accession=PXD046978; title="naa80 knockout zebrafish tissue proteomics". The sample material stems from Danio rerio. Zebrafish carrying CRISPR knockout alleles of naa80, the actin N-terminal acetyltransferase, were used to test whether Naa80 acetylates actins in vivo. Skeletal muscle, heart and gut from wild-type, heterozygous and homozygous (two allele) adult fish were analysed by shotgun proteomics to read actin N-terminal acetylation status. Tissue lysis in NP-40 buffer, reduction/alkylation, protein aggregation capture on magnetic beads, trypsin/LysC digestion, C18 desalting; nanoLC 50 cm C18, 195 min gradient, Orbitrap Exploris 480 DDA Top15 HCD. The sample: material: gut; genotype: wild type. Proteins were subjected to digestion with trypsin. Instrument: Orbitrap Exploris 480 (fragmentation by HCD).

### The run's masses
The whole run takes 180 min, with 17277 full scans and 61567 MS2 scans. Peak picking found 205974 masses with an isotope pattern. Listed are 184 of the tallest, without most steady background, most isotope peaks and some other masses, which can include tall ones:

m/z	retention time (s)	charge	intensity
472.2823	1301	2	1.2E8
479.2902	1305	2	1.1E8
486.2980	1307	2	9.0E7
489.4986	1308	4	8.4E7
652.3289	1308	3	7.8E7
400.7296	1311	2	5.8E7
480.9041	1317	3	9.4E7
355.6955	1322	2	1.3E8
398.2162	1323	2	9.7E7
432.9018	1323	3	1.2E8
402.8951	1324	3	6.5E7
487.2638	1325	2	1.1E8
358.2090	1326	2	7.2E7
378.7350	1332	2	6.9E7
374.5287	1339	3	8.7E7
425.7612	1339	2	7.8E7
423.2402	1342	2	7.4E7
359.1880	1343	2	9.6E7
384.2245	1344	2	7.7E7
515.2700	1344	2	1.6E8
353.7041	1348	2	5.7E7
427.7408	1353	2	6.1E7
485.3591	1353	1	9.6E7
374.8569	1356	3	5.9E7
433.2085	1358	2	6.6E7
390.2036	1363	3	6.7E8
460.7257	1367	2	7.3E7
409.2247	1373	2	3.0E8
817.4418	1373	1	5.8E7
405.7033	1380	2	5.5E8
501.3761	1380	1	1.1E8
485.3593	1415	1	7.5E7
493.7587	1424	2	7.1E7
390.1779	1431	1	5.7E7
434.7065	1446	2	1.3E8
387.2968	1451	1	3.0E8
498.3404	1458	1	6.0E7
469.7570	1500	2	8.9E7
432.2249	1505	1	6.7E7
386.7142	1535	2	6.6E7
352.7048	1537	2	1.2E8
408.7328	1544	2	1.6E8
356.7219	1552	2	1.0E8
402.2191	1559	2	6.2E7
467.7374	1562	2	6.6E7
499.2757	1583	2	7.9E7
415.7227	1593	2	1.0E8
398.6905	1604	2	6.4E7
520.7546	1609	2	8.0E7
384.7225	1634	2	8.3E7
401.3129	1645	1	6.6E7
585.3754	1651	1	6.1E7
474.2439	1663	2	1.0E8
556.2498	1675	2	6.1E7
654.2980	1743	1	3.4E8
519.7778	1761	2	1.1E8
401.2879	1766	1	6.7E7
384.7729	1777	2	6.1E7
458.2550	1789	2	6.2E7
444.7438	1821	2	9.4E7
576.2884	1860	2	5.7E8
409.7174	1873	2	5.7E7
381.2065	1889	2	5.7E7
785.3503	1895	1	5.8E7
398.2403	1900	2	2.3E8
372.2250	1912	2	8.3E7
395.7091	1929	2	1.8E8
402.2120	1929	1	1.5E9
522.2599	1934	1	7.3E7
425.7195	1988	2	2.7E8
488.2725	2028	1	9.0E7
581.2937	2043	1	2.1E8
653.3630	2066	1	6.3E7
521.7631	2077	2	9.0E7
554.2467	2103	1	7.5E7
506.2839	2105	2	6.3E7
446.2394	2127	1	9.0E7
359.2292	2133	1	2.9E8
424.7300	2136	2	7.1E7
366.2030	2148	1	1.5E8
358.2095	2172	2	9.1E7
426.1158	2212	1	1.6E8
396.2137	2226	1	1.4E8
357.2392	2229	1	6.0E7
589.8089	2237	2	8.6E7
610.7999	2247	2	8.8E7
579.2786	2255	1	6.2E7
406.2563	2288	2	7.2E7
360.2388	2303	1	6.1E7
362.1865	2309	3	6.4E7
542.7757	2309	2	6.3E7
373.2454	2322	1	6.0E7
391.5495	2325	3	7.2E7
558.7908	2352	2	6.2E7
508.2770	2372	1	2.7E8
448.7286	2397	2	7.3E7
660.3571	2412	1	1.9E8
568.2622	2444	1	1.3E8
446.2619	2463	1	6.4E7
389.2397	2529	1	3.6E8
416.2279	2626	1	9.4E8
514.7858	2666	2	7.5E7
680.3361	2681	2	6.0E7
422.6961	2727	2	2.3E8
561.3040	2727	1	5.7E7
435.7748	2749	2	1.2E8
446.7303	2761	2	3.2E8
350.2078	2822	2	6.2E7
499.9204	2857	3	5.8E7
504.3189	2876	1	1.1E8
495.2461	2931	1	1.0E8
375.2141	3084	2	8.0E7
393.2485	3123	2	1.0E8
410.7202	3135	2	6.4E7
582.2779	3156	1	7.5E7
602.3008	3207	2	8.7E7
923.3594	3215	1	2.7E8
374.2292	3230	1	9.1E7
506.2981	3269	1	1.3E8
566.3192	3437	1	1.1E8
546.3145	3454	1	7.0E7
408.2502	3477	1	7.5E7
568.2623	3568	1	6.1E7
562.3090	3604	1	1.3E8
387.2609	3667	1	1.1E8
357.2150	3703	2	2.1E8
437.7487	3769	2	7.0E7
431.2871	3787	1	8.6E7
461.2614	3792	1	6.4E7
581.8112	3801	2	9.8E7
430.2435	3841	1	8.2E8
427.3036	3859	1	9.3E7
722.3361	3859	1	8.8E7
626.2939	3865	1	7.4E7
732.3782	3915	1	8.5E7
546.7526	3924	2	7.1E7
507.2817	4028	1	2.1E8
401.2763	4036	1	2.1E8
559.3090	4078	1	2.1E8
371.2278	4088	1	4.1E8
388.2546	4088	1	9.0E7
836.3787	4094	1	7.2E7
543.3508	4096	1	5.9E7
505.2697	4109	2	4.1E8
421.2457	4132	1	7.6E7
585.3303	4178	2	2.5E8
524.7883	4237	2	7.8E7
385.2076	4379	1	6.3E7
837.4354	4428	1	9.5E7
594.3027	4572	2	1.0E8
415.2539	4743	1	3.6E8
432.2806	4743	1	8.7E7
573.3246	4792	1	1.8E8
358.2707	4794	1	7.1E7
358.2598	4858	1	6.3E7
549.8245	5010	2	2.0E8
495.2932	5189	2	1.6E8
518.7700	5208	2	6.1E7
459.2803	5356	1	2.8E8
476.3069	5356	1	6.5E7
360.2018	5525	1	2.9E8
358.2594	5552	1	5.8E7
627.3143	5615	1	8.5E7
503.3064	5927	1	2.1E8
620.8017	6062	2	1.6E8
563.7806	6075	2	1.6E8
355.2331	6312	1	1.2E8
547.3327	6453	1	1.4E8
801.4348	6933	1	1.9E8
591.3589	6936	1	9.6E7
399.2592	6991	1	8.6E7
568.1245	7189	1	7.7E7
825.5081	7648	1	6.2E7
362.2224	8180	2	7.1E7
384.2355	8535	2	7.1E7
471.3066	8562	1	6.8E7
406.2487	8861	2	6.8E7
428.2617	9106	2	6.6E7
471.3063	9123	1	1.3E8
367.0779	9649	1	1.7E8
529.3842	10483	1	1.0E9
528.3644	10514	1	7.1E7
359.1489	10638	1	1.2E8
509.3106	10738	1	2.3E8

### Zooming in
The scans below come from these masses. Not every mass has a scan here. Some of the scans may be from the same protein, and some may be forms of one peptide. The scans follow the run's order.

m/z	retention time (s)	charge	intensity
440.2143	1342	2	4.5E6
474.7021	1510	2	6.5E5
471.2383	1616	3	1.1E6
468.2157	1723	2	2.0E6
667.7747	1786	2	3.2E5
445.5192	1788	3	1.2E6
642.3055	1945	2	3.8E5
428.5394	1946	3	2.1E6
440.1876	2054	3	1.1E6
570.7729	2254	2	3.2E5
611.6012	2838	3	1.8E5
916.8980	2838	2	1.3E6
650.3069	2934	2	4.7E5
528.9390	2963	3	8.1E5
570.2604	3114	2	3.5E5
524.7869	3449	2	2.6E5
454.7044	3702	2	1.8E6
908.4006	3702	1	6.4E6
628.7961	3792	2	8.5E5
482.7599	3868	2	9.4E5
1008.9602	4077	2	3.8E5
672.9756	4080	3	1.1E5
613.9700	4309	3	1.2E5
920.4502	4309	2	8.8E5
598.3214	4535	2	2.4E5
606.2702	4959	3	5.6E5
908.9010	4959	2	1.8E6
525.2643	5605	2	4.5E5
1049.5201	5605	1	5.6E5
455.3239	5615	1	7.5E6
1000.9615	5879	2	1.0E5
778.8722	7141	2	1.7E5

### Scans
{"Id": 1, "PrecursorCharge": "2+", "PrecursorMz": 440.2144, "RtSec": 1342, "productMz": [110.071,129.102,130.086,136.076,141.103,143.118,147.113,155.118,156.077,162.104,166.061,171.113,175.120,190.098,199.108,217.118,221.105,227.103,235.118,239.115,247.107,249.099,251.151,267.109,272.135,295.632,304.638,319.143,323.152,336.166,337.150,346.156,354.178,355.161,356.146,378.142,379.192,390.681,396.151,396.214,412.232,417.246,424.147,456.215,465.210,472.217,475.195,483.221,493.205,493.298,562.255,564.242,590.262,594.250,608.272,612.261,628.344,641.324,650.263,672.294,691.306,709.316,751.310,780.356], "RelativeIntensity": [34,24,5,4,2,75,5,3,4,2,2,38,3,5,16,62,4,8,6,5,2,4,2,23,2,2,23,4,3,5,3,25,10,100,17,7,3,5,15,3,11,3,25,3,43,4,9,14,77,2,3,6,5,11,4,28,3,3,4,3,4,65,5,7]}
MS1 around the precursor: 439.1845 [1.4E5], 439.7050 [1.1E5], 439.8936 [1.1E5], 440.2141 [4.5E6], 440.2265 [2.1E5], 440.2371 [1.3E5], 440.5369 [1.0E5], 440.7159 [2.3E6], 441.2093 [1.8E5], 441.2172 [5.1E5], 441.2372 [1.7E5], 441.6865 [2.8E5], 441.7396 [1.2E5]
Peak labels: 217.12 -> y2, 354.18 -> y3, 483.22 -> y4, 612.26 -> y5, 709.32 -> y6, 355.16 -> y6(2+), 780.36 -> y7, 390.68 -> y7(2+), 171.11 -> b2, 199.11 -> y2-H2O, 336.17 -> y3-H2O, 465.21 -> y4-H2O, 594.25 -> y5-H2O, 691.31 -> y6-H2O, 346.16 -> y6-H2O(2+), 323.15 -> b6-H2O(2+), 143.12 -> a2, 227.10 -> int. PE, 235.12 -> int. HP, 239.12 -> int. EH-CO, 249.10 -> int. EH-H2O, 267.11 -> int. EH, 356.15 -> int. PEE, 378.14 -> int. EEH-H2O, 396.15 -> int. EEH, 493.21 -> int. PEEH, 590.26 -> int. PEEHP, 110.07 -> immonium H
Assignment: VAPEEHPT (prob. 0.99)
Source protein: a variant or close relative of Actin, cytoplasmic 1 (actba, Q7ZVI7)

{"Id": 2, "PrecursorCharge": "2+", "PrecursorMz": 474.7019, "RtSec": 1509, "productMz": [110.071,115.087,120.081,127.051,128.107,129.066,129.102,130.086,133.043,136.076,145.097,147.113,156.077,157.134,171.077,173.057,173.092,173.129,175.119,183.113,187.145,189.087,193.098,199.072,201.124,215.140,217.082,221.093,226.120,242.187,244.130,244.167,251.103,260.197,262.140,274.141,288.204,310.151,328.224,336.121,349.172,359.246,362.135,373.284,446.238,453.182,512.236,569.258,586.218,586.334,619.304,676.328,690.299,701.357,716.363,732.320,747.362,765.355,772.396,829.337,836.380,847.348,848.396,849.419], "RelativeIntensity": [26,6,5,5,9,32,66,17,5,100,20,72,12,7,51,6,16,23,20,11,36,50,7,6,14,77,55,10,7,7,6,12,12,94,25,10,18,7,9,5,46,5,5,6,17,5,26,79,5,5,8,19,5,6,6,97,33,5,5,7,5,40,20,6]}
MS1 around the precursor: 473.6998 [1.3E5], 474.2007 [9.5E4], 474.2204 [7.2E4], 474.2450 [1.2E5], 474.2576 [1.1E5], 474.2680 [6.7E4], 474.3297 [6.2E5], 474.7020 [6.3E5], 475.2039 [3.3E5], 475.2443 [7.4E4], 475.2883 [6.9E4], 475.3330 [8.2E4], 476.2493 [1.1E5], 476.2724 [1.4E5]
Peak labels: 147.11 -> y1, 262.14 -> y2, 349.17 -> y3, 512.24 -> y4, 569.26 -> y5, 732.32 -> y6, 847.35 -> y7, 217.08 -> b2, 129.10 -> y1-H2O, 130.09 -> y1-NH3, 244.13 -> y2-H2O, 829.34 -> y7-H2O, 199.07 -> b2-H2O, 362.14 -> b3-H2O, 189.09 -> a2, 193.10 -> int. YG-CO, 221.09 -> int. YG, 251.10 -> int. YS, 336.12 -> int. DYG, 136.08 -> immonium Y
Assignment: TDYGYSDK (prob. 0.99)
Source protein: Dipeptidase (dpep1, F1QFU9)

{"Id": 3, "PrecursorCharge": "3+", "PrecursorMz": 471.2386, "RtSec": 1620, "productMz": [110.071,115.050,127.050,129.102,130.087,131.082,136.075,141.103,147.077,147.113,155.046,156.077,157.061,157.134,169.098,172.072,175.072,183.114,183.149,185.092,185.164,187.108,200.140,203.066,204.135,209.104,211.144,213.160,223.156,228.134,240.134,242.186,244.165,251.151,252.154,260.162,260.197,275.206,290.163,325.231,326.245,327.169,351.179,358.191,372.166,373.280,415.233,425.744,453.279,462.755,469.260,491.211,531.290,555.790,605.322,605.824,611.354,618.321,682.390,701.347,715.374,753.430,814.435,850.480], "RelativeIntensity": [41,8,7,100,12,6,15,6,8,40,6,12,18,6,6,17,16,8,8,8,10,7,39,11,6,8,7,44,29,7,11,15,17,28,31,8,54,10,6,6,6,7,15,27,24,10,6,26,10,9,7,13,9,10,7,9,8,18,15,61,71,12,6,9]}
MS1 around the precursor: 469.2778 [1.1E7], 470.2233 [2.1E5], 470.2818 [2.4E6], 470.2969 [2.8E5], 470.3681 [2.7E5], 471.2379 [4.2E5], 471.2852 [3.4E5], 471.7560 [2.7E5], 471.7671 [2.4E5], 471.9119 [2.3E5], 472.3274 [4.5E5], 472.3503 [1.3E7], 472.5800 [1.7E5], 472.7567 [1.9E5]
Peak labels: 147.11 -> y1, 275.21 -> y2, 462.76 -> y7(2+), 555.79 -> y9(2+), 605.32 -> y10(2+), 203.07 -> b2, 129.10 -> y1-H2O, 130.09 -> y1-NH3, 175.07 -> a2, 110.07 -> immonium H, 605.82 -> y10(2+) isotope
Assignment: SDVADHFDHIKK (prob. 0.75)
Source protein: Dipeptidase (dpep1, F1QFU9), if the peptide is right

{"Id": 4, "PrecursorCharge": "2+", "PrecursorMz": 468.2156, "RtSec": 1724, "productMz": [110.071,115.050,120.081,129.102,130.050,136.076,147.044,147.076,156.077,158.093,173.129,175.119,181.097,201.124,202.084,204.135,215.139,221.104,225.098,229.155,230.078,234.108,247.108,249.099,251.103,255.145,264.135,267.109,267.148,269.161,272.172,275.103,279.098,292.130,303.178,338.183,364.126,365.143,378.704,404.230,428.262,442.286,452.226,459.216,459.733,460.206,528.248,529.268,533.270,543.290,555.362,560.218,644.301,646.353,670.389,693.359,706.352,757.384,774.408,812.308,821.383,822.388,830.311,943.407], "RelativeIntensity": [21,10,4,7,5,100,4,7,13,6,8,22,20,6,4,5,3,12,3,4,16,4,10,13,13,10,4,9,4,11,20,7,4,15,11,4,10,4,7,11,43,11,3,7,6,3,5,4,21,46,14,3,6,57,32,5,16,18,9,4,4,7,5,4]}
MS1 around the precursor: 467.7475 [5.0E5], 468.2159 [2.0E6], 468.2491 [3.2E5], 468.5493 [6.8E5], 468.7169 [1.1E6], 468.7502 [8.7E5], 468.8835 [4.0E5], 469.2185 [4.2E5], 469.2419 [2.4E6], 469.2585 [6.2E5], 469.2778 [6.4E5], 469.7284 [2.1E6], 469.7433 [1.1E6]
Peak labels: 175.12 -> y1, 272.17 -> y2, 428.26 -> y4, 543.29 -> y5, 706.35 -> y6, 821.38 -> y7, 115.05 -> b2, 230.08 -> b3, 158.09 -> y1-NH3, 255.15 -> y2-NH3, 202.08 -> a3, 136.08 -> immonium Y
Assignment: GGDYDGVPR (prob. 0.99)
Source protein: Dipeptidase (dpep1, F1QFU9)

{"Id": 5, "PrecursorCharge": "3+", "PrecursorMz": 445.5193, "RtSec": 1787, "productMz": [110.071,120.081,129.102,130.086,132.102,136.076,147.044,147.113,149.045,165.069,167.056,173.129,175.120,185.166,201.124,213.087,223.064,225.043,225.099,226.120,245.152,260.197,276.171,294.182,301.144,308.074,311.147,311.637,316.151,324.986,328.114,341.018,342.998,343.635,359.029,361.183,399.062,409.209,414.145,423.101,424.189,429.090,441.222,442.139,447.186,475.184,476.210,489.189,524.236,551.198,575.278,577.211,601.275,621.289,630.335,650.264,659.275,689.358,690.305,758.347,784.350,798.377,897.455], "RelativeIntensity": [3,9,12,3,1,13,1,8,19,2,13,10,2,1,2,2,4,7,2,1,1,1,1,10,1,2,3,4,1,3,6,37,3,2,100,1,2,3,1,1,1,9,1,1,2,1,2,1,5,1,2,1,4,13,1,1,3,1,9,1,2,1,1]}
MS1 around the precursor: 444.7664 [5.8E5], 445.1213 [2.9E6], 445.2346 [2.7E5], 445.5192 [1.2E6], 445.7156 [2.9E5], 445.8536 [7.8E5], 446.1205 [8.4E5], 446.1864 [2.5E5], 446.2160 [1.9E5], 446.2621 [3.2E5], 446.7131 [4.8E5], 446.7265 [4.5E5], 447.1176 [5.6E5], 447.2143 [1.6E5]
Peak labels: 147.11 -> y1, 294.18 -> y2, 409.21 -> y3, 524.24 -> y4, 621.29 -> y5, 311.15 -> y5(2+), 784.35 -> y6, 308.07 -> b2, 423.10 -> b3, 551.20 -> b4, 129.10 -> y1-H2O, 130.09 -> y1-NH3, 276.17 -> y2-H2O, 650.26 -> b5-CH4SO, 424.19 -> precursor-CH4SO(3+), 120.08 -> immonium F, 136.08 -> immonium Y
Assignment: M(ox)C(cam)DKYPDDFK (prob. 0.99)
Source protein: Dipeptidase (dpep1, F1QFU9)

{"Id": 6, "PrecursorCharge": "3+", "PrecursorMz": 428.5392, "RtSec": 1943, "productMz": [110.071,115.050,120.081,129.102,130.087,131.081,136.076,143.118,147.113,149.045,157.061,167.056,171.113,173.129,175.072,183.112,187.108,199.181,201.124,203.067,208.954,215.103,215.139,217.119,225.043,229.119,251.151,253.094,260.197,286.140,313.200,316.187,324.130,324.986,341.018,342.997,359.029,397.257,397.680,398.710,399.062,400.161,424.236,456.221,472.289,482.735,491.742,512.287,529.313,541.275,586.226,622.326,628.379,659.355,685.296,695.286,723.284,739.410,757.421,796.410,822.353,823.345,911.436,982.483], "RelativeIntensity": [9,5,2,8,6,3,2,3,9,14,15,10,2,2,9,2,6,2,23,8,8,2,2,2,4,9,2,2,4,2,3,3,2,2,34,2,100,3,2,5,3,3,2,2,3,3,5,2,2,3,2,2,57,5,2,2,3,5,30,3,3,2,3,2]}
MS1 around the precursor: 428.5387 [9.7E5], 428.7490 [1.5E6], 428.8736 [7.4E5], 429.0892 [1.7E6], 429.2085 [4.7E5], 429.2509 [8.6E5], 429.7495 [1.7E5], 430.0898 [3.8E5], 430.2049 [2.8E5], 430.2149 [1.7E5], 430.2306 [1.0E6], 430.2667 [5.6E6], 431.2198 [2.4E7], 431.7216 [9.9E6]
Peak labels: 147.11 -> y1, 260.20 -> y2, 397.26 -> y3, 512.29 -> y4, 659.36 -> y5, 796.41 -> y6, 398.71 -> y6(2+), 911.44 -> y7, 456.22 -> y7(2+), 982.48 -> y8, 491.74 -> y8(2+), 541.28 -> y9(2+), 203.07 -> b2, 129.10 -> y1-H2O, 130.09 -> y1-NH3, 482.74 -> y8-H2O(2+), 175.07 -> a2, 110.07 -> immonium H, 120.08 -> immonium F
Assignment: SDVADHFDHIK (prob. 0.99)
Source protein: Dipeptidase (dpep1, F1QFU9)

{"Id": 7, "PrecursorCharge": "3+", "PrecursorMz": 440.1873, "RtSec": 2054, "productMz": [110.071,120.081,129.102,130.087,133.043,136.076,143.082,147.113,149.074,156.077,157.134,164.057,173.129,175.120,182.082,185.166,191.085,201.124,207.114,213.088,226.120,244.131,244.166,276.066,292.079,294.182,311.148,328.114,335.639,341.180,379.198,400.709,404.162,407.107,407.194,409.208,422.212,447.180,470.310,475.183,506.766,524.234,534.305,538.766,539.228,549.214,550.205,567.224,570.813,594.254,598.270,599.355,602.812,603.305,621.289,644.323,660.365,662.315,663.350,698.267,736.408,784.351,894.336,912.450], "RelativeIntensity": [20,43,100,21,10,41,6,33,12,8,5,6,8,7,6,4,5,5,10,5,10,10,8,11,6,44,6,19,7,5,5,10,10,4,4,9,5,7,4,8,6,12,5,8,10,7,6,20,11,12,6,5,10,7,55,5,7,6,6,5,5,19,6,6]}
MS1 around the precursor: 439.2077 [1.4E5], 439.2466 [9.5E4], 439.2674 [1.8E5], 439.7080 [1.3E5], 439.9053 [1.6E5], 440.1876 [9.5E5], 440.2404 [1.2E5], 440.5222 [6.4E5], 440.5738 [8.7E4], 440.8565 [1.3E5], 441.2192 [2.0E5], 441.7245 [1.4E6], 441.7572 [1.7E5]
Compared with scan 5, this peptide measures about 16.00 Da lighter. Shared peaks include scan 5's y1, y2, y3, y4, y5, y5(2+) and y6. Shifted by that mass: scan 5's b2 to 292.08, b3 to 407.11.
Peak labels: 147.11 -> y1, 294.18 -> y2, 409.21 -> y3, 524.23 -> y4, 621.29 -> y5, 311.15 -> y5(2+), 784.35 -> y6, 912.45 -> y7, 594.25 -> y9(2+), 292.08 -> b2, 407.11 -> b3, 698.27 -> b5, 129.10 -> y1-H2O, 130.09 -> y1-NH3, 328.11 -> int. PDD, 404.16 -> int. C(cam)DK, 407.19 -> int. DKY, 475.18 -> int. PDDF, 567.22 -> int. C(cam)DKY, 120.08 -> immonium F, 133.04 -> immonium C(cam), 136.08 -> immonium Y
Assignment: MC(cam)DKYPDDFK (prob. 0.99)
Source protein: Dipeptidase (dpep1, F1QFU9)

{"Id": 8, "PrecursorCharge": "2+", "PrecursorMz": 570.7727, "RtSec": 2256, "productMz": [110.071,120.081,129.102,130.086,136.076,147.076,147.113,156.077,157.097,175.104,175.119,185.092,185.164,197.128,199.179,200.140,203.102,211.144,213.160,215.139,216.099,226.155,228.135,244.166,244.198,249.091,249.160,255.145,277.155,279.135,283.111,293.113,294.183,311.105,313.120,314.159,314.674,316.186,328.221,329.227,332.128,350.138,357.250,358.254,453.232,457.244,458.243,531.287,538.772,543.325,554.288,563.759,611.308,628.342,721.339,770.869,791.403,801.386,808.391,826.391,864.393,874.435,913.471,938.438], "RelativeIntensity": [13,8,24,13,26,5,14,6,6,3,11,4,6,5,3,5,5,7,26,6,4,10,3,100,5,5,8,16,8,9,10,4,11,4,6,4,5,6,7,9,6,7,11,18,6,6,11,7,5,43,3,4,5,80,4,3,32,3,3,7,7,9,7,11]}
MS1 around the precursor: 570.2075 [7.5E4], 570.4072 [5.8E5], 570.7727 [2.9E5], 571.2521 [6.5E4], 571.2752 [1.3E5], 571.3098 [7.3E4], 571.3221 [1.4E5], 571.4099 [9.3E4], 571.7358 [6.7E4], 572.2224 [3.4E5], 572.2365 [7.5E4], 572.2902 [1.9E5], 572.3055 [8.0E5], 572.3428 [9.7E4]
Peak labels: 175.12 -> y1, 531.29 -> y5, 628.34 -> y6, 314.67 -> y6(2+), 791.40 -> y7, 938.44 -> y8, 203.10 -> b2, 350.14 -> b3, 457.24 -> y4-NH3, 611.31 -> y6-NH3, 874.44 -> y8-CH4SO, 185.09 -> b2-H2O, 332.13 -> b3-H2O, 538.77 -> precursor-CH4SO(2+), 136.08 -> immonium Y
Assignment: TTM(ox)YPGIADR (prob. 0.99)
Source protein: Actin, cytoplasmic 1 (actba, Q7ZVI7) (or a close relative)

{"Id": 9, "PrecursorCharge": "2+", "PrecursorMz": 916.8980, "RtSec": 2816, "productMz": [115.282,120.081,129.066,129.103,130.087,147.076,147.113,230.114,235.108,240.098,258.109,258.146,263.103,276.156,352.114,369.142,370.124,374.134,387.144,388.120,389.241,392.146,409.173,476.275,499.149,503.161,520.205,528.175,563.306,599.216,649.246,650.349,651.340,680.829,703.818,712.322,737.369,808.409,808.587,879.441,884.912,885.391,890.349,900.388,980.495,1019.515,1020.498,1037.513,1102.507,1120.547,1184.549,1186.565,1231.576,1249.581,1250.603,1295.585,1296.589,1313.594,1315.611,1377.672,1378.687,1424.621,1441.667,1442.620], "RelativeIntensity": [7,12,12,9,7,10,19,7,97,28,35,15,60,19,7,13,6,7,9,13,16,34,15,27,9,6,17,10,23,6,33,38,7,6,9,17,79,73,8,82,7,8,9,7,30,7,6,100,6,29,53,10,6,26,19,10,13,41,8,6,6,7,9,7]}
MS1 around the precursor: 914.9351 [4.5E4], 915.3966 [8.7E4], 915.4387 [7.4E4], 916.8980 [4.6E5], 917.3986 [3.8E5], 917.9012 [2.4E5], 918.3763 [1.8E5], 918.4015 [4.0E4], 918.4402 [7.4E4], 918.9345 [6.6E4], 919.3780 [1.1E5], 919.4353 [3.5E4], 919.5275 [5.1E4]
Peak labels: 147.11 -> y1, 276.16 -> y2, 389.24 -> y3, 476.28 -> y4, 563.31 -> y5, 737.37 -> y7, 808.41 -> y8, 879.44 -> y9, 980.50 -> y10, 1037.51 -> y11, 1184.55 -> y12, 1313.59 -> y13, 263.10 -> b2, 392.15 -> b3, 520.21 -> b4, 649.25 -> b5, 129.10 -> y1-H2O, 130.09 -> y1-NH3, 258.15 -> y2-H2O, 1120.55 -> y12-CH4SO, 1295.59 -> y13-H2O, 1424.62 -> y14-NH3, 712.32 -> y14-H2O(2+), 374.13 -> b3-H2O, 235.11 -> a2, 230.11 -> int. GTA, 240.10 -> int. EQ-H2O, 258.11 -> int. EQ, 120.08 -> immonium F, 1296.59 -> y13-H2O isotope
Assignment: DFEQEM(ox)GTAASSSSLEK (prob. 0.99)
Source protein: Actin, cytoplasmic 1 (actba, Q7ZVI7) (or a close relative)

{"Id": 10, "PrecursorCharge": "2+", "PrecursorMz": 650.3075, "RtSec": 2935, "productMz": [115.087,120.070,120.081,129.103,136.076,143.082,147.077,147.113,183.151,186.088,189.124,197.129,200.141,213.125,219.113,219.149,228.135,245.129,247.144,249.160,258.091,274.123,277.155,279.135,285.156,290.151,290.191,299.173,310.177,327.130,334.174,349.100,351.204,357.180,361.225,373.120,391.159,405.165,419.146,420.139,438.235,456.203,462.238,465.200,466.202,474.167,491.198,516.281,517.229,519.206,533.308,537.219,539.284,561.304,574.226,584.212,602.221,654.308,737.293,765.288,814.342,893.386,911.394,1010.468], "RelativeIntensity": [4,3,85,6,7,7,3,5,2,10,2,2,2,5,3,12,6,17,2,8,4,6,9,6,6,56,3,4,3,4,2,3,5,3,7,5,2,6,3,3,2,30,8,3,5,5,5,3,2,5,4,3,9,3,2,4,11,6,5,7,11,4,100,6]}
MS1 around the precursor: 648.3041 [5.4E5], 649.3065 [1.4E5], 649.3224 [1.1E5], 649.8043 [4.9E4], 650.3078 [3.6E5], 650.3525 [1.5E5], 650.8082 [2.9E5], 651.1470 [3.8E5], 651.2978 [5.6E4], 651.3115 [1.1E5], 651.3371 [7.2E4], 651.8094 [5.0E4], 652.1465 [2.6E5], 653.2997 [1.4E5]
Peak labels: 147.11 -> y1, 310.18 -> y2, 438.24 -> y3, 539.28 -> y4, 654.31 -> y5, 814.34 -> y6, 911.39 -> y7, 456.20 -> y7(2+), 1010.47 -> y8, 143.08 -> b2, 290.15 -> b3, 129.10 -> y1-H2O, 893.39 -> y7-H2O, 115.09 -> a2, 197.13 -> int. VP, 219.11 -> int. AF, 219.15 -> int. FV-CO, 247.14 -> int. FV, 258.09 -> int. PC(cam), 373.12 -> int. PC(cam)D, 474.17 -> int. PC(cam)DT, 765.29 -> int. PC(cam)DTQY, 120.08 -> immonium F, 136.08 -> immonium Y
Assignment: AAFVPC(cam)DTQYK (prob. 0.99)
Source protein: Dipeptidase (dpep1, F1QFU9)

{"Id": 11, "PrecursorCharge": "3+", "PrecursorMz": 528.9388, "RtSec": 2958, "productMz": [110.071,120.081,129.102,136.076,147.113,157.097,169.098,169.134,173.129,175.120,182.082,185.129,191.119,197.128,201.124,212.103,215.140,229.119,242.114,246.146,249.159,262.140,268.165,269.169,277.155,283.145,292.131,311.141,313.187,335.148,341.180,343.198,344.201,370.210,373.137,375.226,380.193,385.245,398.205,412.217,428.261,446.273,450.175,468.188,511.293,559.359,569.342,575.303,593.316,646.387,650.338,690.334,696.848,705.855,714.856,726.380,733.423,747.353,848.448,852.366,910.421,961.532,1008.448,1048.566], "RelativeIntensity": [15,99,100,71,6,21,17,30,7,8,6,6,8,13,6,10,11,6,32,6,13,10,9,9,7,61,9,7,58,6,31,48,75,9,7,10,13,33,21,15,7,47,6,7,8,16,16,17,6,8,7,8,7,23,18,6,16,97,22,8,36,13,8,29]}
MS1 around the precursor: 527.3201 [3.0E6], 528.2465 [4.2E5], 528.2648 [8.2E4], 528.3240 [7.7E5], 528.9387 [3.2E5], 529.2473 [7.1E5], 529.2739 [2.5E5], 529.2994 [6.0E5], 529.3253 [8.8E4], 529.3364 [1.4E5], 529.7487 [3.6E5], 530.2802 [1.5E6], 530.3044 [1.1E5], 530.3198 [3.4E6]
Peak labels: 175.12 -> y1, 446.27 -> y4, 559.36 -> y5, 646.39 -> y6, 733.42 -> y7, 848.45 -> y8, 961.53 -> y9, 1048.57 -> y10, 593.32 -> y11(2+), 650.34 -> y13(2+), 714.86 -> y14(2+), 157.10 -> b2, 705.86 -> b15(2+), 428.26 -> y4-H2O, 1008.45 -> b11-H2O, 696.85 -> b15-H2O(2+), 129.10 -> a2, 385.25 -> int. LGTL, 110.07 -> immonium H
Assignment: GVEGGHSIDSSLGTLR (prob. 0.99)
Source protein: Dipeptidase (dpep1, F1QFU9)

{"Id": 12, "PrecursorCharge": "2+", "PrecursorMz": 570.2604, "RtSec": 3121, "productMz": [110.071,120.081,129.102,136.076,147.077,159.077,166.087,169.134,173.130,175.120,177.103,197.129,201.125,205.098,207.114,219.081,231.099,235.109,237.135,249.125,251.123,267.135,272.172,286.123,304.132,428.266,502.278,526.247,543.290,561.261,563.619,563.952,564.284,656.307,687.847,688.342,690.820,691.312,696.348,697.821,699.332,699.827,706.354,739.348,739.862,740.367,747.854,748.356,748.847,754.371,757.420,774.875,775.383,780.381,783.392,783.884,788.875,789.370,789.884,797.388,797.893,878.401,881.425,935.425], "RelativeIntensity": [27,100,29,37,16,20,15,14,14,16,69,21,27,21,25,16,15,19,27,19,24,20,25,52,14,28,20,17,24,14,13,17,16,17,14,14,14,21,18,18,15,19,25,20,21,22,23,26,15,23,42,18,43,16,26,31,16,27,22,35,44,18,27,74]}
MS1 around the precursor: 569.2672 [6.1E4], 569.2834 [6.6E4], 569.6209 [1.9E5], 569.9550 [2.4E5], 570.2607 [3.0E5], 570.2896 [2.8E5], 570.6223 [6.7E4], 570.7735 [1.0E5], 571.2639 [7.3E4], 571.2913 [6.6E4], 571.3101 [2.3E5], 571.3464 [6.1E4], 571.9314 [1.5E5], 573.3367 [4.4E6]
Against scan 4, this peptide measures about 204.09 Da heavier. The peaks in common include scan 4's y1, y2, y4, y5 and y6.
Peak labels: 175.12 -> y1, 272.17 -> y2, 428.27 -> y4, 543.29 -> y5, 706.35 -> y6, 878.40 -> y8, 935.43 -> y9, 205.10 -> b2, 688.34 -> y6-H2O, 177.10 -> a2, 561.26 -> precursor-H2O(2+), 120.08 -> immonium F, 136.08 -> immonium Y
Assignment: GFGGDYDGVPR (prob. 0.99)
Source protein: Dipeptidase (dpep1, F1QFU9)

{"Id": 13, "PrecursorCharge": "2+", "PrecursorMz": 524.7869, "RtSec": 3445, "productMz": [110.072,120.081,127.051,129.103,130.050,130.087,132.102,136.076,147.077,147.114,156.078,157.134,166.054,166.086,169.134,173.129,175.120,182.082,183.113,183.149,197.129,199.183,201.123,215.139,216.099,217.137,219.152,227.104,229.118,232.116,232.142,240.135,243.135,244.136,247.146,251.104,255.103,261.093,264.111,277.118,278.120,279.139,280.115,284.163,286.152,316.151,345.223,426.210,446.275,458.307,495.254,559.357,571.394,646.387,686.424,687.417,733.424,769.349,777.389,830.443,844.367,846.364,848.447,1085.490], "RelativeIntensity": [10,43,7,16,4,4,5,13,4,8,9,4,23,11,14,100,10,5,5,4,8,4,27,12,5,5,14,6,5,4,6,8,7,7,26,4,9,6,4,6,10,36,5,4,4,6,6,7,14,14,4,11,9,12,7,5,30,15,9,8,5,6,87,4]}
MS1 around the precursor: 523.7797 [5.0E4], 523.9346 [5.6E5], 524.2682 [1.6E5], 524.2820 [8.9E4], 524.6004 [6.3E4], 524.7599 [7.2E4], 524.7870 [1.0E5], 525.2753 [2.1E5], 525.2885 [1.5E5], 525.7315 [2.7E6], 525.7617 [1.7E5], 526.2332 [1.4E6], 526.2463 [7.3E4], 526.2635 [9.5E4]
Against scan 11, the neutral mass is about 536.24 Da lighter. The peaks in common include that scan's y1, y4, y5, y6, y7 and y8.
Peak labels: 175.12 -> y1, 446.28 -> y4, 559.36 -> y5, 646.39 -> y6, 733.42 -> y7, 848.45 -> y8, 201.12 -> b2, 316.15 -> b3, 830.44 -> y8-H2O, 183.11 -> b2-H2O, 173.13 -> a2
Assignment: SIDSSLGTLR (prob. 0.99)
Source protein: Dipeptidase (dpep1, F1QFU9)

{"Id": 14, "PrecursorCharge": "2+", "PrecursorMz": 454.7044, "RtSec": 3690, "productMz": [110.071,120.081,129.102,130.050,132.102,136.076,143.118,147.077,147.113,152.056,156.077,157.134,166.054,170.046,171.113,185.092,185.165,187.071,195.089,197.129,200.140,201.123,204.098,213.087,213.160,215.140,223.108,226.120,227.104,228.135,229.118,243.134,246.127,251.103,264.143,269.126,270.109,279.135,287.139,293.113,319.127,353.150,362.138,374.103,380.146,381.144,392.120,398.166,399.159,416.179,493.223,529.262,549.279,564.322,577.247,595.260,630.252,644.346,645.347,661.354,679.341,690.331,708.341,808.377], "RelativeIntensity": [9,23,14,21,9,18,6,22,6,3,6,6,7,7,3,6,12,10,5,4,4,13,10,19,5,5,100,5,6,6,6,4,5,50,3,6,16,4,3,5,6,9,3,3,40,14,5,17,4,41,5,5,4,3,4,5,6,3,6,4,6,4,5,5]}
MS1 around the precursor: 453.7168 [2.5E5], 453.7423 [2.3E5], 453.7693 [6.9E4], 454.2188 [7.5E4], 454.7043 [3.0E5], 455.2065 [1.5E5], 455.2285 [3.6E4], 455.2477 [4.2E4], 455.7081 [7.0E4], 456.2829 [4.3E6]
Peak labels: 147.08 -> y1, 204.10 -> y2, 319.13 -> y3, 416.18 -> y4, 529.26 -> y5, 251.10 -> b2, 380.15 -> b3, 130.05 -> y1-NH3, 187.07 -> y2-NH3, 398.17 -> y4-H2O, 362.14 -> b3-H2O, 223.11 -> a2, 185.09 -> int. PD-CO, 213.09 -> int. PD, 215.14 -> int. EL-CO, 243.13 -> int. EL, 270.11 -> int. PDG, 293.11 -> int. YE, 136.08 -> immonium Y
Assignment: SYELPDGQ (prob. 0.99)
Source protein: Actin, cytoplasmic 1 (actba, Q7ZVI7) (or a close relative)

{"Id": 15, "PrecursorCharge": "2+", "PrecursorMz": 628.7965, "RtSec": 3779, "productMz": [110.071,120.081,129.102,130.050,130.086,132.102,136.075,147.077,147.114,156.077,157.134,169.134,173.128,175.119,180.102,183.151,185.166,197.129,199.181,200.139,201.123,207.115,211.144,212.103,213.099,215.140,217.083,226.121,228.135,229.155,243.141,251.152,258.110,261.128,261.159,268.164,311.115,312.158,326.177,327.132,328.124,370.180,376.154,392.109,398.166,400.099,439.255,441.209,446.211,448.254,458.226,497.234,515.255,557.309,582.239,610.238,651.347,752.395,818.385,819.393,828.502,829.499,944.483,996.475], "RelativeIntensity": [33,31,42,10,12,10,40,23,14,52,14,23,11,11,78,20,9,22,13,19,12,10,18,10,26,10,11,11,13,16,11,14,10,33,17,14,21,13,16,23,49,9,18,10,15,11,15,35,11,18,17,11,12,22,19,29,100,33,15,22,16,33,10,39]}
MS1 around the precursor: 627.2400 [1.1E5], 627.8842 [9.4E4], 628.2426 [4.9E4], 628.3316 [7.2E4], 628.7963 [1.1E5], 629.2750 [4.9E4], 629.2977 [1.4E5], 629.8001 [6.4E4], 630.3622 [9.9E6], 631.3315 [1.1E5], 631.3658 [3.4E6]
Peak labels: 156.08 -> y1, 213.10 -> y2, 328.12 -> y3, 441.21 -> y4, 651.35 -> y6, 326.18 -> y6(2+), 752.40 -> y7, 261.13 -> b2, 376.15 -> b3, 197.13 -> b2-CH4SO, 312.16 -> b3-CH4SO, 439.26 -> int. PLID, 110.07 -> immonium H
Assignment: LM(ox)DETPLIDGH (prob. 0.99)
Source protein: Dipeptidase (dpep1, F1QFU9)

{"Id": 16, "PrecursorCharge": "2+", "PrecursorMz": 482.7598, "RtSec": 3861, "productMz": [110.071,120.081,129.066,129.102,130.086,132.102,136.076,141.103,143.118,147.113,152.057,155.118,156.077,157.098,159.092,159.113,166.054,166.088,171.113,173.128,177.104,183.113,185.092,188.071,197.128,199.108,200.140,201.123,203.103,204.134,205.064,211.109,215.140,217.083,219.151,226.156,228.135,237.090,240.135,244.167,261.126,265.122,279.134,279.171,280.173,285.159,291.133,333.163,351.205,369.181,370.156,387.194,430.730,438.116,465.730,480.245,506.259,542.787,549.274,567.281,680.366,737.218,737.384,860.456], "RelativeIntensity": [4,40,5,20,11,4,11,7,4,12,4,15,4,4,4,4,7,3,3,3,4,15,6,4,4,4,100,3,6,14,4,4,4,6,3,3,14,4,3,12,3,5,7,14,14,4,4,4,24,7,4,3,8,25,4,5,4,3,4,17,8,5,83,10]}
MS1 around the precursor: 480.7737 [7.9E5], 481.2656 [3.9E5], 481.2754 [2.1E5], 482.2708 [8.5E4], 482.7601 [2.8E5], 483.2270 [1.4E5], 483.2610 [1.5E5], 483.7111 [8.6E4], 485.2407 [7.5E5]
Peak labels: 147.11 -> y1, 204.13 -> y2, 351.21 -> y3, 480.25 -> y4, 567.28 -> y5, 680.37 -> y6, 737.38 -> y7, 228.14 -> b2, 285.16 -> b3, 129.10 -> y1-H2O, 130.09 -> y1-NH3, 549.27 -> y5-H2O, 211.11 -> b2-NH3, 200.14 -> a2, 143.12 -> int. IG-CO, 171.11 -> int. IG, 173.13 -> int. LS-CO, 183.11 -> int. LS-H2O, 201.12 -> int. LS, 217.08 -> int. SE, 120.08 -> immonium F
Assignment: NIGLSEFGK (prob. 0.99)
Source protein: Dipeptidase (dpep1, F1QFU9)

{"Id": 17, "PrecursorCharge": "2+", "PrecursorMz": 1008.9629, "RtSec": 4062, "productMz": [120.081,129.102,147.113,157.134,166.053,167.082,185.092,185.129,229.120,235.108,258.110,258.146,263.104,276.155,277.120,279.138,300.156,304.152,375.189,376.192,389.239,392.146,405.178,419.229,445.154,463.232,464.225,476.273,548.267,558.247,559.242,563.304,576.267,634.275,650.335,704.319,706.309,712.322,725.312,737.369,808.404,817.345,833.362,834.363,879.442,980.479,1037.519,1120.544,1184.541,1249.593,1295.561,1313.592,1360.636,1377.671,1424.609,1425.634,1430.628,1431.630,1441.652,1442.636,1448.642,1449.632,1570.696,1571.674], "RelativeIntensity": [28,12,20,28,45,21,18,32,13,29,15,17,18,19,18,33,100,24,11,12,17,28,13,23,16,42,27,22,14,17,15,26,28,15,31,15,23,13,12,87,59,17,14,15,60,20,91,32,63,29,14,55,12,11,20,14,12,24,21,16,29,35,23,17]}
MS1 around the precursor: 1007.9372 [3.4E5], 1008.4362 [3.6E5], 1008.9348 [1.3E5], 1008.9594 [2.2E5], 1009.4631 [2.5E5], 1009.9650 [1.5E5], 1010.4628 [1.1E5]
Compared with scan 9, the neutral mass is about 184.13 Da heavier. Shared peaks include that scan's y5, y7, y8, y9, y10, y11, y12 and y13. Moved by the same mass: scan 9's b3 to 576.27 (b5 here), b4 to 704.32 (b6 here), b5 to 833.36 (b7 here).
Peak labels: 147.11 -> y1, 276.16 -> y2, 389.24 -> y3, 476.27 -> y4, 563.30 -> y5, 650.34 -> y6, 737.37 -> y7, 808.40 -> y8, 879.44 -> y9, 980.48 -> y10, 1037.52 -> y11, 1184.54 -> y12, 1313.59 -> y13, 1441.65 -> y14, 1570.70 -> y15, 185.13 -> b2, 300.16 -> b3, 576.27 -> b5, 704.32 -> b6, 833.36 -> b7, 129.10 -> y1-H2O, 258.15 -> y2-H2O, 1120.54 -> y12-CH4SO, 1249.59 -> y13-CH4SO, 1424.61 -> y14-NH3, 712.32 -> y14-H2O(2+), 157.13 -> a2, 229.12 -> int. LD, 235.11 -> int. DF-CO, 258.11 -> int. EQ, 263.10 -> int. DF, 277.12 -> int. FE, 375.19 -> int. SSSL, 392.15 -> int. DFE, 405.18 -> int. FEQ, 120.08 -> immonium F, 834.36 -> b7 isotope
Assignment: ALDFEQEM(ox)GTAASSSSLEK (prob. 0.99)
Source protein: Actin, cytoplasmic 1 (actba, Q7ZVI7) (or a close relative)

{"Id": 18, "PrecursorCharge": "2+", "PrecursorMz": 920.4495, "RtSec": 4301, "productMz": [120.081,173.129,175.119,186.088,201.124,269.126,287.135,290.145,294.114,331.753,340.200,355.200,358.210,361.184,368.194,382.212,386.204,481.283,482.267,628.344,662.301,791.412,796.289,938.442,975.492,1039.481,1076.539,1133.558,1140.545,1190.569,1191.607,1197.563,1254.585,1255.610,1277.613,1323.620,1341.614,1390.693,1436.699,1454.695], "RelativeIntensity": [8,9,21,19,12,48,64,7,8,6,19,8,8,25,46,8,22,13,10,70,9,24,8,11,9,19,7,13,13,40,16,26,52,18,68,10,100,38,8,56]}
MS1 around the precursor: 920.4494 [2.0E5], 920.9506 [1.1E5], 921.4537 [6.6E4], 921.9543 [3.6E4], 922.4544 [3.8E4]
Compared with scan 8, this peptide measures about 699.35 Da heavier. The peaks in common include scan 8's y1, y6, y7 and y8.
Peak labels: 175.12 -> y1, 290.15 -> y2, 361.18 -> y3, 628.34 -> y6, 791.41 -> y7, 938.44 -> y8, 1039.48 -> y9, 1140.55 -> y10, 1197.56 -> y11, 1254.59 -> y12, 1341.61 -> y13, 1454.70 -> y14, 186.09 -> b2, 287.14 -> b3, 386.20 -> b4, 975.49 -> y9-CH4SO, 1076.54 -> y10-CH4SO, 1133.56 -> y11-CH4SO, 1277.61 -> y13-CH4SO, 662.30 -> y13-H2O(2+), 1390.69 -> y14-CH4SO, 1436.70 -> y14-H2O, 269.13 -> b3-H2O, 368.19 -> b4-H2O, 481.28 -> b5-H2O, 482.27 -> b5-NH3, 358.21 -> a4, 173.13 -> int. TV-CO, 201.12 -> int. TV
Assignment: ANTVLSGGTTM(ox)YPGIADR (prob. 0.99)
Source protein: Actin, cytoplasmic 1 (actba, Q7ZVI7) (or a close relative)

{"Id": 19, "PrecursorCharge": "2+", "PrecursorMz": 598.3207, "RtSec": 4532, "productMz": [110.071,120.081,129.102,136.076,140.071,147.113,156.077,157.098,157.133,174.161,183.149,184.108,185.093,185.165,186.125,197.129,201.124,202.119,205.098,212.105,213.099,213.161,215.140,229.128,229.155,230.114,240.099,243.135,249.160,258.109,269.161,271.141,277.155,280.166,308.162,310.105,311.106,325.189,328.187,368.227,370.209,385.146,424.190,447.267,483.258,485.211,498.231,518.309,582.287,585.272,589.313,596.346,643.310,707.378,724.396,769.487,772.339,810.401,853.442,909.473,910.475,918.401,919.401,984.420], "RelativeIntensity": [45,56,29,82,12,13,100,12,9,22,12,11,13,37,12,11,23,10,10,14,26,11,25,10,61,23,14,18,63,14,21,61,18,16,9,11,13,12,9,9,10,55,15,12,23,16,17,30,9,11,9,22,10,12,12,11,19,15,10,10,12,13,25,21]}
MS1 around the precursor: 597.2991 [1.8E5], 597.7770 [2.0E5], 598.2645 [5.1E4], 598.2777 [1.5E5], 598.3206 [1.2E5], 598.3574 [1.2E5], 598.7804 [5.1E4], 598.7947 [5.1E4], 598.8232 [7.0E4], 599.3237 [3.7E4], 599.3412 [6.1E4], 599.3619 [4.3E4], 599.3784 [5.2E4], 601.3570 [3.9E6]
Peak labels: 156.08 -> y1, 269.16 -> y2, 368.23 -> y3, 483.26 -> y4, 596.35 -> y5, 724.40 -> y6, 853.44 -> y7, 230.11 -> b2, 707.38 -> y6-NH3, 212.11 -> b2-H2O, 325.19 -> b3-H2O, 582.29 -> b5-H2O, 810.40 -> b7-H2O, 909.47 -> b8-H2O, 202.12 -> a2, 589.31 -> precursor-H2O(2+), 328.19 -> int. IDV, 110.07 -> immonium H
Assignment: QTLEQIDVIH (prob. 0.99)
Source protein: Dipeptidase (dpep1, F1QFU9)

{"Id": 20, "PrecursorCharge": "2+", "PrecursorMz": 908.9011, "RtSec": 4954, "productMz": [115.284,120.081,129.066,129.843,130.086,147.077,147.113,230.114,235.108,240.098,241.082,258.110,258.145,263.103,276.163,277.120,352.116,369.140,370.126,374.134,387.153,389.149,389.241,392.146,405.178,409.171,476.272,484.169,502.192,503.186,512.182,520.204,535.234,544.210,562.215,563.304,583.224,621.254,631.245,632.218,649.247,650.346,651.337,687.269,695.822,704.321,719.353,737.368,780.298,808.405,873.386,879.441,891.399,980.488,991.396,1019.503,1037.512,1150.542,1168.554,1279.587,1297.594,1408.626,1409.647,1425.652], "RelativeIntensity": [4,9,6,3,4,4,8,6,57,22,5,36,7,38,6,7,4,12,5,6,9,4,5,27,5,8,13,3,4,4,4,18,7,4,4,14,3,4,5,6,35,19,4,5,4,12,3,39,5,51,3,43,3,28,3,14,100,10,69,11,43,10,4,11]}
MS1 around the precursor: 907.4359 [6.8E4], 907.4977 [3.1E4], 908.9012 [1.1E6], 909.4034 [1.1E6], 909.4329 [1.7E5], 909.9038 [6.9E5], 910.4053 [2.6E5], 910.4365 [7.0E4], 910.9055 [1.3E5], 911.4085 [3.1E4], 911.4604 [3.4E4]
Compared with scan 9, the neutral mass is about 15.99 Da lighter. Recurring here: that scan's y3, y4, y5, y7, y8, y9, y10 and y11. Moved by the same mass: scan 9's y12 to 1168.55, y13 to 1297.59.
Peak labels: 147.11 -> y1, 389.24 -> y3, 476.27 -> y4, 563.30 -> y5, 737.37 -> y7, 808.41 -> y8, 879.44 -> y9, 980.49 -> y10, 1037.51 -> y11, 1168.55 -> y12, 1297.59 -> y13, 1425.65 -> y14, 263.10 -> b2, 392.15 -> b3, 520.20 -> b4, 649.25 -> b5, 130.09 -> y1-NH3, 258.15 -> y2-H2O, 719.35 -> y7-H2O, 1019.50 -> y11-H2O, 1150.54 -> y12-H2O, 1279.59 -> y13-H2O, 1408.63 -> y14-NH3, 704.32 -> y14-H2O(2+), 374.13 -> b3-H2O, 502.19 -> b4-H2O, 632.22 -> b5-NH3, 235.11 -> a2, 621.25 -> a5, 230.11 -> int. GTA, 240.10 -> int. EQ-H2O, 258.11 -> int. EQ, 277.12 -> int. FE, 369.14 -> int. EQE-H2O, 387.15 -> int. EQE, 389.15 -> int. QEM, 405.18 -> int. FEQ, 120.08 -> immonium F
Assignment: DFEQEMGTAASSSSLEK (prob. 0.99)
Source protein: Actin, cytoplasmic 1 (actba, Q7ZVI7) (or a close relative)

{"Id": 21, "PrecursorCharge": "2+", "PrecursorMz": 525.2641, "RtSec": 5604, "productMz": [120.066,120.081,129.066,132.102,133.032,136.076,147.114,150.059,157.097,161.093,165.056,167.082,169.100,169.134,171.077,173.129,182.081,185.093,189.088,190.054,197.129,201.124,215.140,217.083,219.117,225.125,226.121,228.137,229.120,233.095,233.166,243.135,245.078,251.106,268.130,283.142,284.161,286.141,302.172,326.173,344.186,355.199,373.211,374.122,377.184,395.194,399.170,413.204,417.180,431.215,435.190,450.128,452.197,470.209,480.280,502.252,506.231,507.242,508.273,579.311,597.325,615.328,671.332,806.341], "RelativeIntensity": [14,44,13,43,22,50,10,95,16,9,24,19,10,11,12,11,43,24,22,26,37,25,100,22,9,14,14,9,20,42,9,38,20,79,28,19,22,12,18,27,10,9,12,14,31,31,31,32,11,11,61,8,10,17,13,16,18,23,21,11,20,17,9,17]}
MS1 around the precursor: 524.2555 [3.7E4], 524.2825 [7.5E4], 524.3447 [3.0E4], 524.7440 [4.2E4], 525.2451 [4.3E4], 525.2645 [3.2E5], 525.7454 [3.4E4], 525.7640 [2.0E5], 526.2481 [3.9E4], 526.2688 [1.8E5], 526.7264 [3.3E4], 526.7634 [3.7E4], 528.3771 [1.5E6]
Peak labels: 150.06 -> y1, 251.11 -> y2, 435.19 -> y4, 506.23 -> y5, 243.14 -> b2, 344.19 -> b3, 431.22 -> b4, 615.33 -> b6, 233.10 -> y2-H2O, 417.18 -> y4-H2O, 225.13 -> b2-H2O, 326.17 -> b3-H2O, 413.20 -> b4-H2O, 597.33 -> b6-H2O, 215.14 -> a2, 268.13 -> int. PST-H2O, 284.16 -> int. ITS-H2O, 286.14 -> int. PST, 302.17 -> int. ITS, 373.21 -> int. TSLA
Assignment: EITSLAPSTM (prob. 0.99)
Source protein: Actin, cytoplasmic 1 (actba, Q7ZVI7) (or a close relative)

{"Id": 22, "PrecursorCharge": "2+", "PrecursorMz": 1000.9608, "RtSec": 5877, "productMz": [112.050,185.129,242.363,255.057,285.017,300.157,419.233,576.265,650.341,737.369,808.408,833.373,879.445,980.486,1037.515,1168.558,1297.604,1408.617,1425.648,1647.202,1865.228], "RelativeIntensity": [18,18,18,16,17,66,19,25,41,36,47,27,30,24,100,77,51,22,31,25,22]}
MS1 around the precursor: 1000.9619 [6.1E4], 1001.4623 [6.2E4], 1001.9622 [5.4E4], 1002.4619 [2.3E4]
Compared with scan 17, the neutral mass is about 16.00 Da lighter. Shared peaks include scan 17's b5, b7, y6, y7, y8, y9, y10 and y11. Moved by the same mass: scan 17's y12 to 1168.56, y13 to 1297.60, y14 to 1425.65.
Peak labels: 650.34 -> y6, 737.37 -> y7, 808.41 -> y8, 879.45 -> y9, 980.49 -> y10, 1037.52 -> y11, 1168.56 -> y12, 1297.60 -> y13, 1425.65 -> y14, 185.13 -> b2, 300.16 -> b3, 576.27 -> b5, 833.37 -> b7, 1408.62 -> y14-NH3
Assignment: ALDFEQEMGTAASSSSLEK (prob. 0.99)
Source protein: Actin, cytoplasmic 1 (actba, Q7ZVI7) (or a close relative)

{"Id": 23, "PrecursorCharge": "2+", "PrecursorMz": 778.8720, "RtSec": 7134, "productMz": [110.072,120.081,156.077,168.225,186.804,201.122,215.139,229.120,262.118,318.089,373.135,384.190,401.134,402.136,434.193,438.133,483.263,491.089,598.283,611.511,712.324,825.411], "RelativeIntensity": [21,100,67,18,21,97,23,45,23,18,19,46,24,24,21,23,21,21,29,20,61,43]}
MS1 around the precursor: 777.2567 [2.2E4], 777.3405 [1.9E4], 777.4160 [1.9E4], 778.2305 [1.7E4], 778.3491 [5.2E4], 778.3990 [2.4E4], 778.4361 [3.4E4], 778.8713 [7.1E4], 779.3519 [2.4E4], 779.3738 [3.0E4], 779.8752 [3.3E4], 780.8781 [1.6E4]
Peak labels: 156.08 -> y1, 384.19 -> y3, 483.26 -> y4, 598.28 -> y5, 712.32 -> y6, 825.41 -> y7, 229.12 -> b2, 201.12 -> a2, 262.12 -> int. FN, 110.07 -> immonium H, 120.08 -> immonium F
Assignment: DLFNNQLNDVDLH (prob. 0.99)
Source protein: Dipeptidase (dpep1, F1QFU9)

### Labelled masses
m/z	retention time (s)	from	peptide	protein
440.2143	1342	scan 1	VAPEEHPT	a variant or close relative of actba
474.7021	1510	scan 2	TDYGYSDK	dpep1
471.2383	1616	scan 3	SDVADHFDHIKK (uncertain)	dpep1, if the peptide is right
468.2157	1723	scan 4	GGDYDGVPR	dpep1
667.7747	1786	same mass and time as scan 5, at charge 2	M(ox)C(cam)DKYPDDFK	dpep1
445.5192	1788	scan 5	M(ox)C(cam)DKYPDDFK	dpep1
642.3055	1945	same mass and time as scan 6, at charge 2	SDVADHFDHIK	dpep1
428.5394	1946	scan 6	SDVADHFDHIK	dpep1
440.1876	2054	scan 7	MC(cam)DKYPDDFK	dpep1
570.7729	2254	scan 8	TTM(ox)YPGIADR	actba (or a close relative)
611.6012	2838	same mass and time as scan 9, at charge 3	DFEQEM(ox)GTAASSSSLEK	actba (or a close relative)
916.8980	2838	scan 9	DFEQEM(ox)GTAASSSSLEK	actba (or a close relative)
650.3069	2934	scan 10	AAFVPC(cam)DTQYK	dpep1
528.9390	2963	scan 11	GVEGGHSIDSSLGTLR	dpep1
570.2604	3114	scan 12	GFGGDYDGVPR	dpep1
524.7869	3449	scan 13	SIDSSLGTLR	dpep1
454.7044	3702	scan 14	SYELPDGQ	actba (or a close relative)
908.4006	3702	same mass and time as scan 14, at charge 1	SYELPDGQ	actba (or a close relative)
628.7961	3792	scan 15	LM(ox)DETPLIDGH	dpep1
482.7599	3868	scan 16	NIGLSEFGK	dpep1
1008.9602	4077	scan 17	ALDFEQEM(ox)GTAASSSSLEK	actba (or a close relative)
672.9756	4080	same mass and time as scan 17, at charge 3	ALDFEQEM(ox)GTAASSSSLEK	actba (or a close relative)
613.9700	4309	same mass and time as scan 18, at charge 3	ANTVLSGGTTM(ox)YPGIADR	actba (or a close relative)
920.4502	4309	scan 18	ANTVLSGGTTM(ox)YPGIADR	actba (or a close relative)
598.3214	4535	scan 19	QTLEQIDVIH	dpep1
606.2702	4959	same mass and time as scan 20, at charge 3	DFEQEMGTAASSSSLEK	actba (or a close relative)
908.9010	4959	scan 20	DFEQEMGTAASSSSLEK	actba (or a close relative)
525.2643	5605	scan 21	EITSLAPSTM	actba (or a close relative)
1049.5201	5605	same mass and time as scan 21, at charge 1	EITSLAPSTM	actba (or a close relative)
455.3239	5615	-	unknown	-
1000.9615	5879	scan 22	ALDFEQEMGTAASSSSLEK	actba (or a close relative)
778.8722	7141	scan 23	DLFNNQLNDVDLH	dpep1

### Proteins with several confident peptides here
- Scans 1, 8, 9, 14, 17, 18, 20, 21 and 22: 7 peptides of Actin, cytoplasmic 1 (actba, Q7ZVI7) or of its close relatives.
- Scans 2, 4, 5, 6, 7, 10, 11, 12, 13, 15, 16, 19 and 23: 12 peptides of Dipeptidase (dpep1, F1QFU9). These scans cover residues 31-41, 50-62, 85-95, 100-109, 111-120, 142-157, 192-200, 284-294, 303-313 and 384-391 of its 414 residues. Scan 3 may belong here too.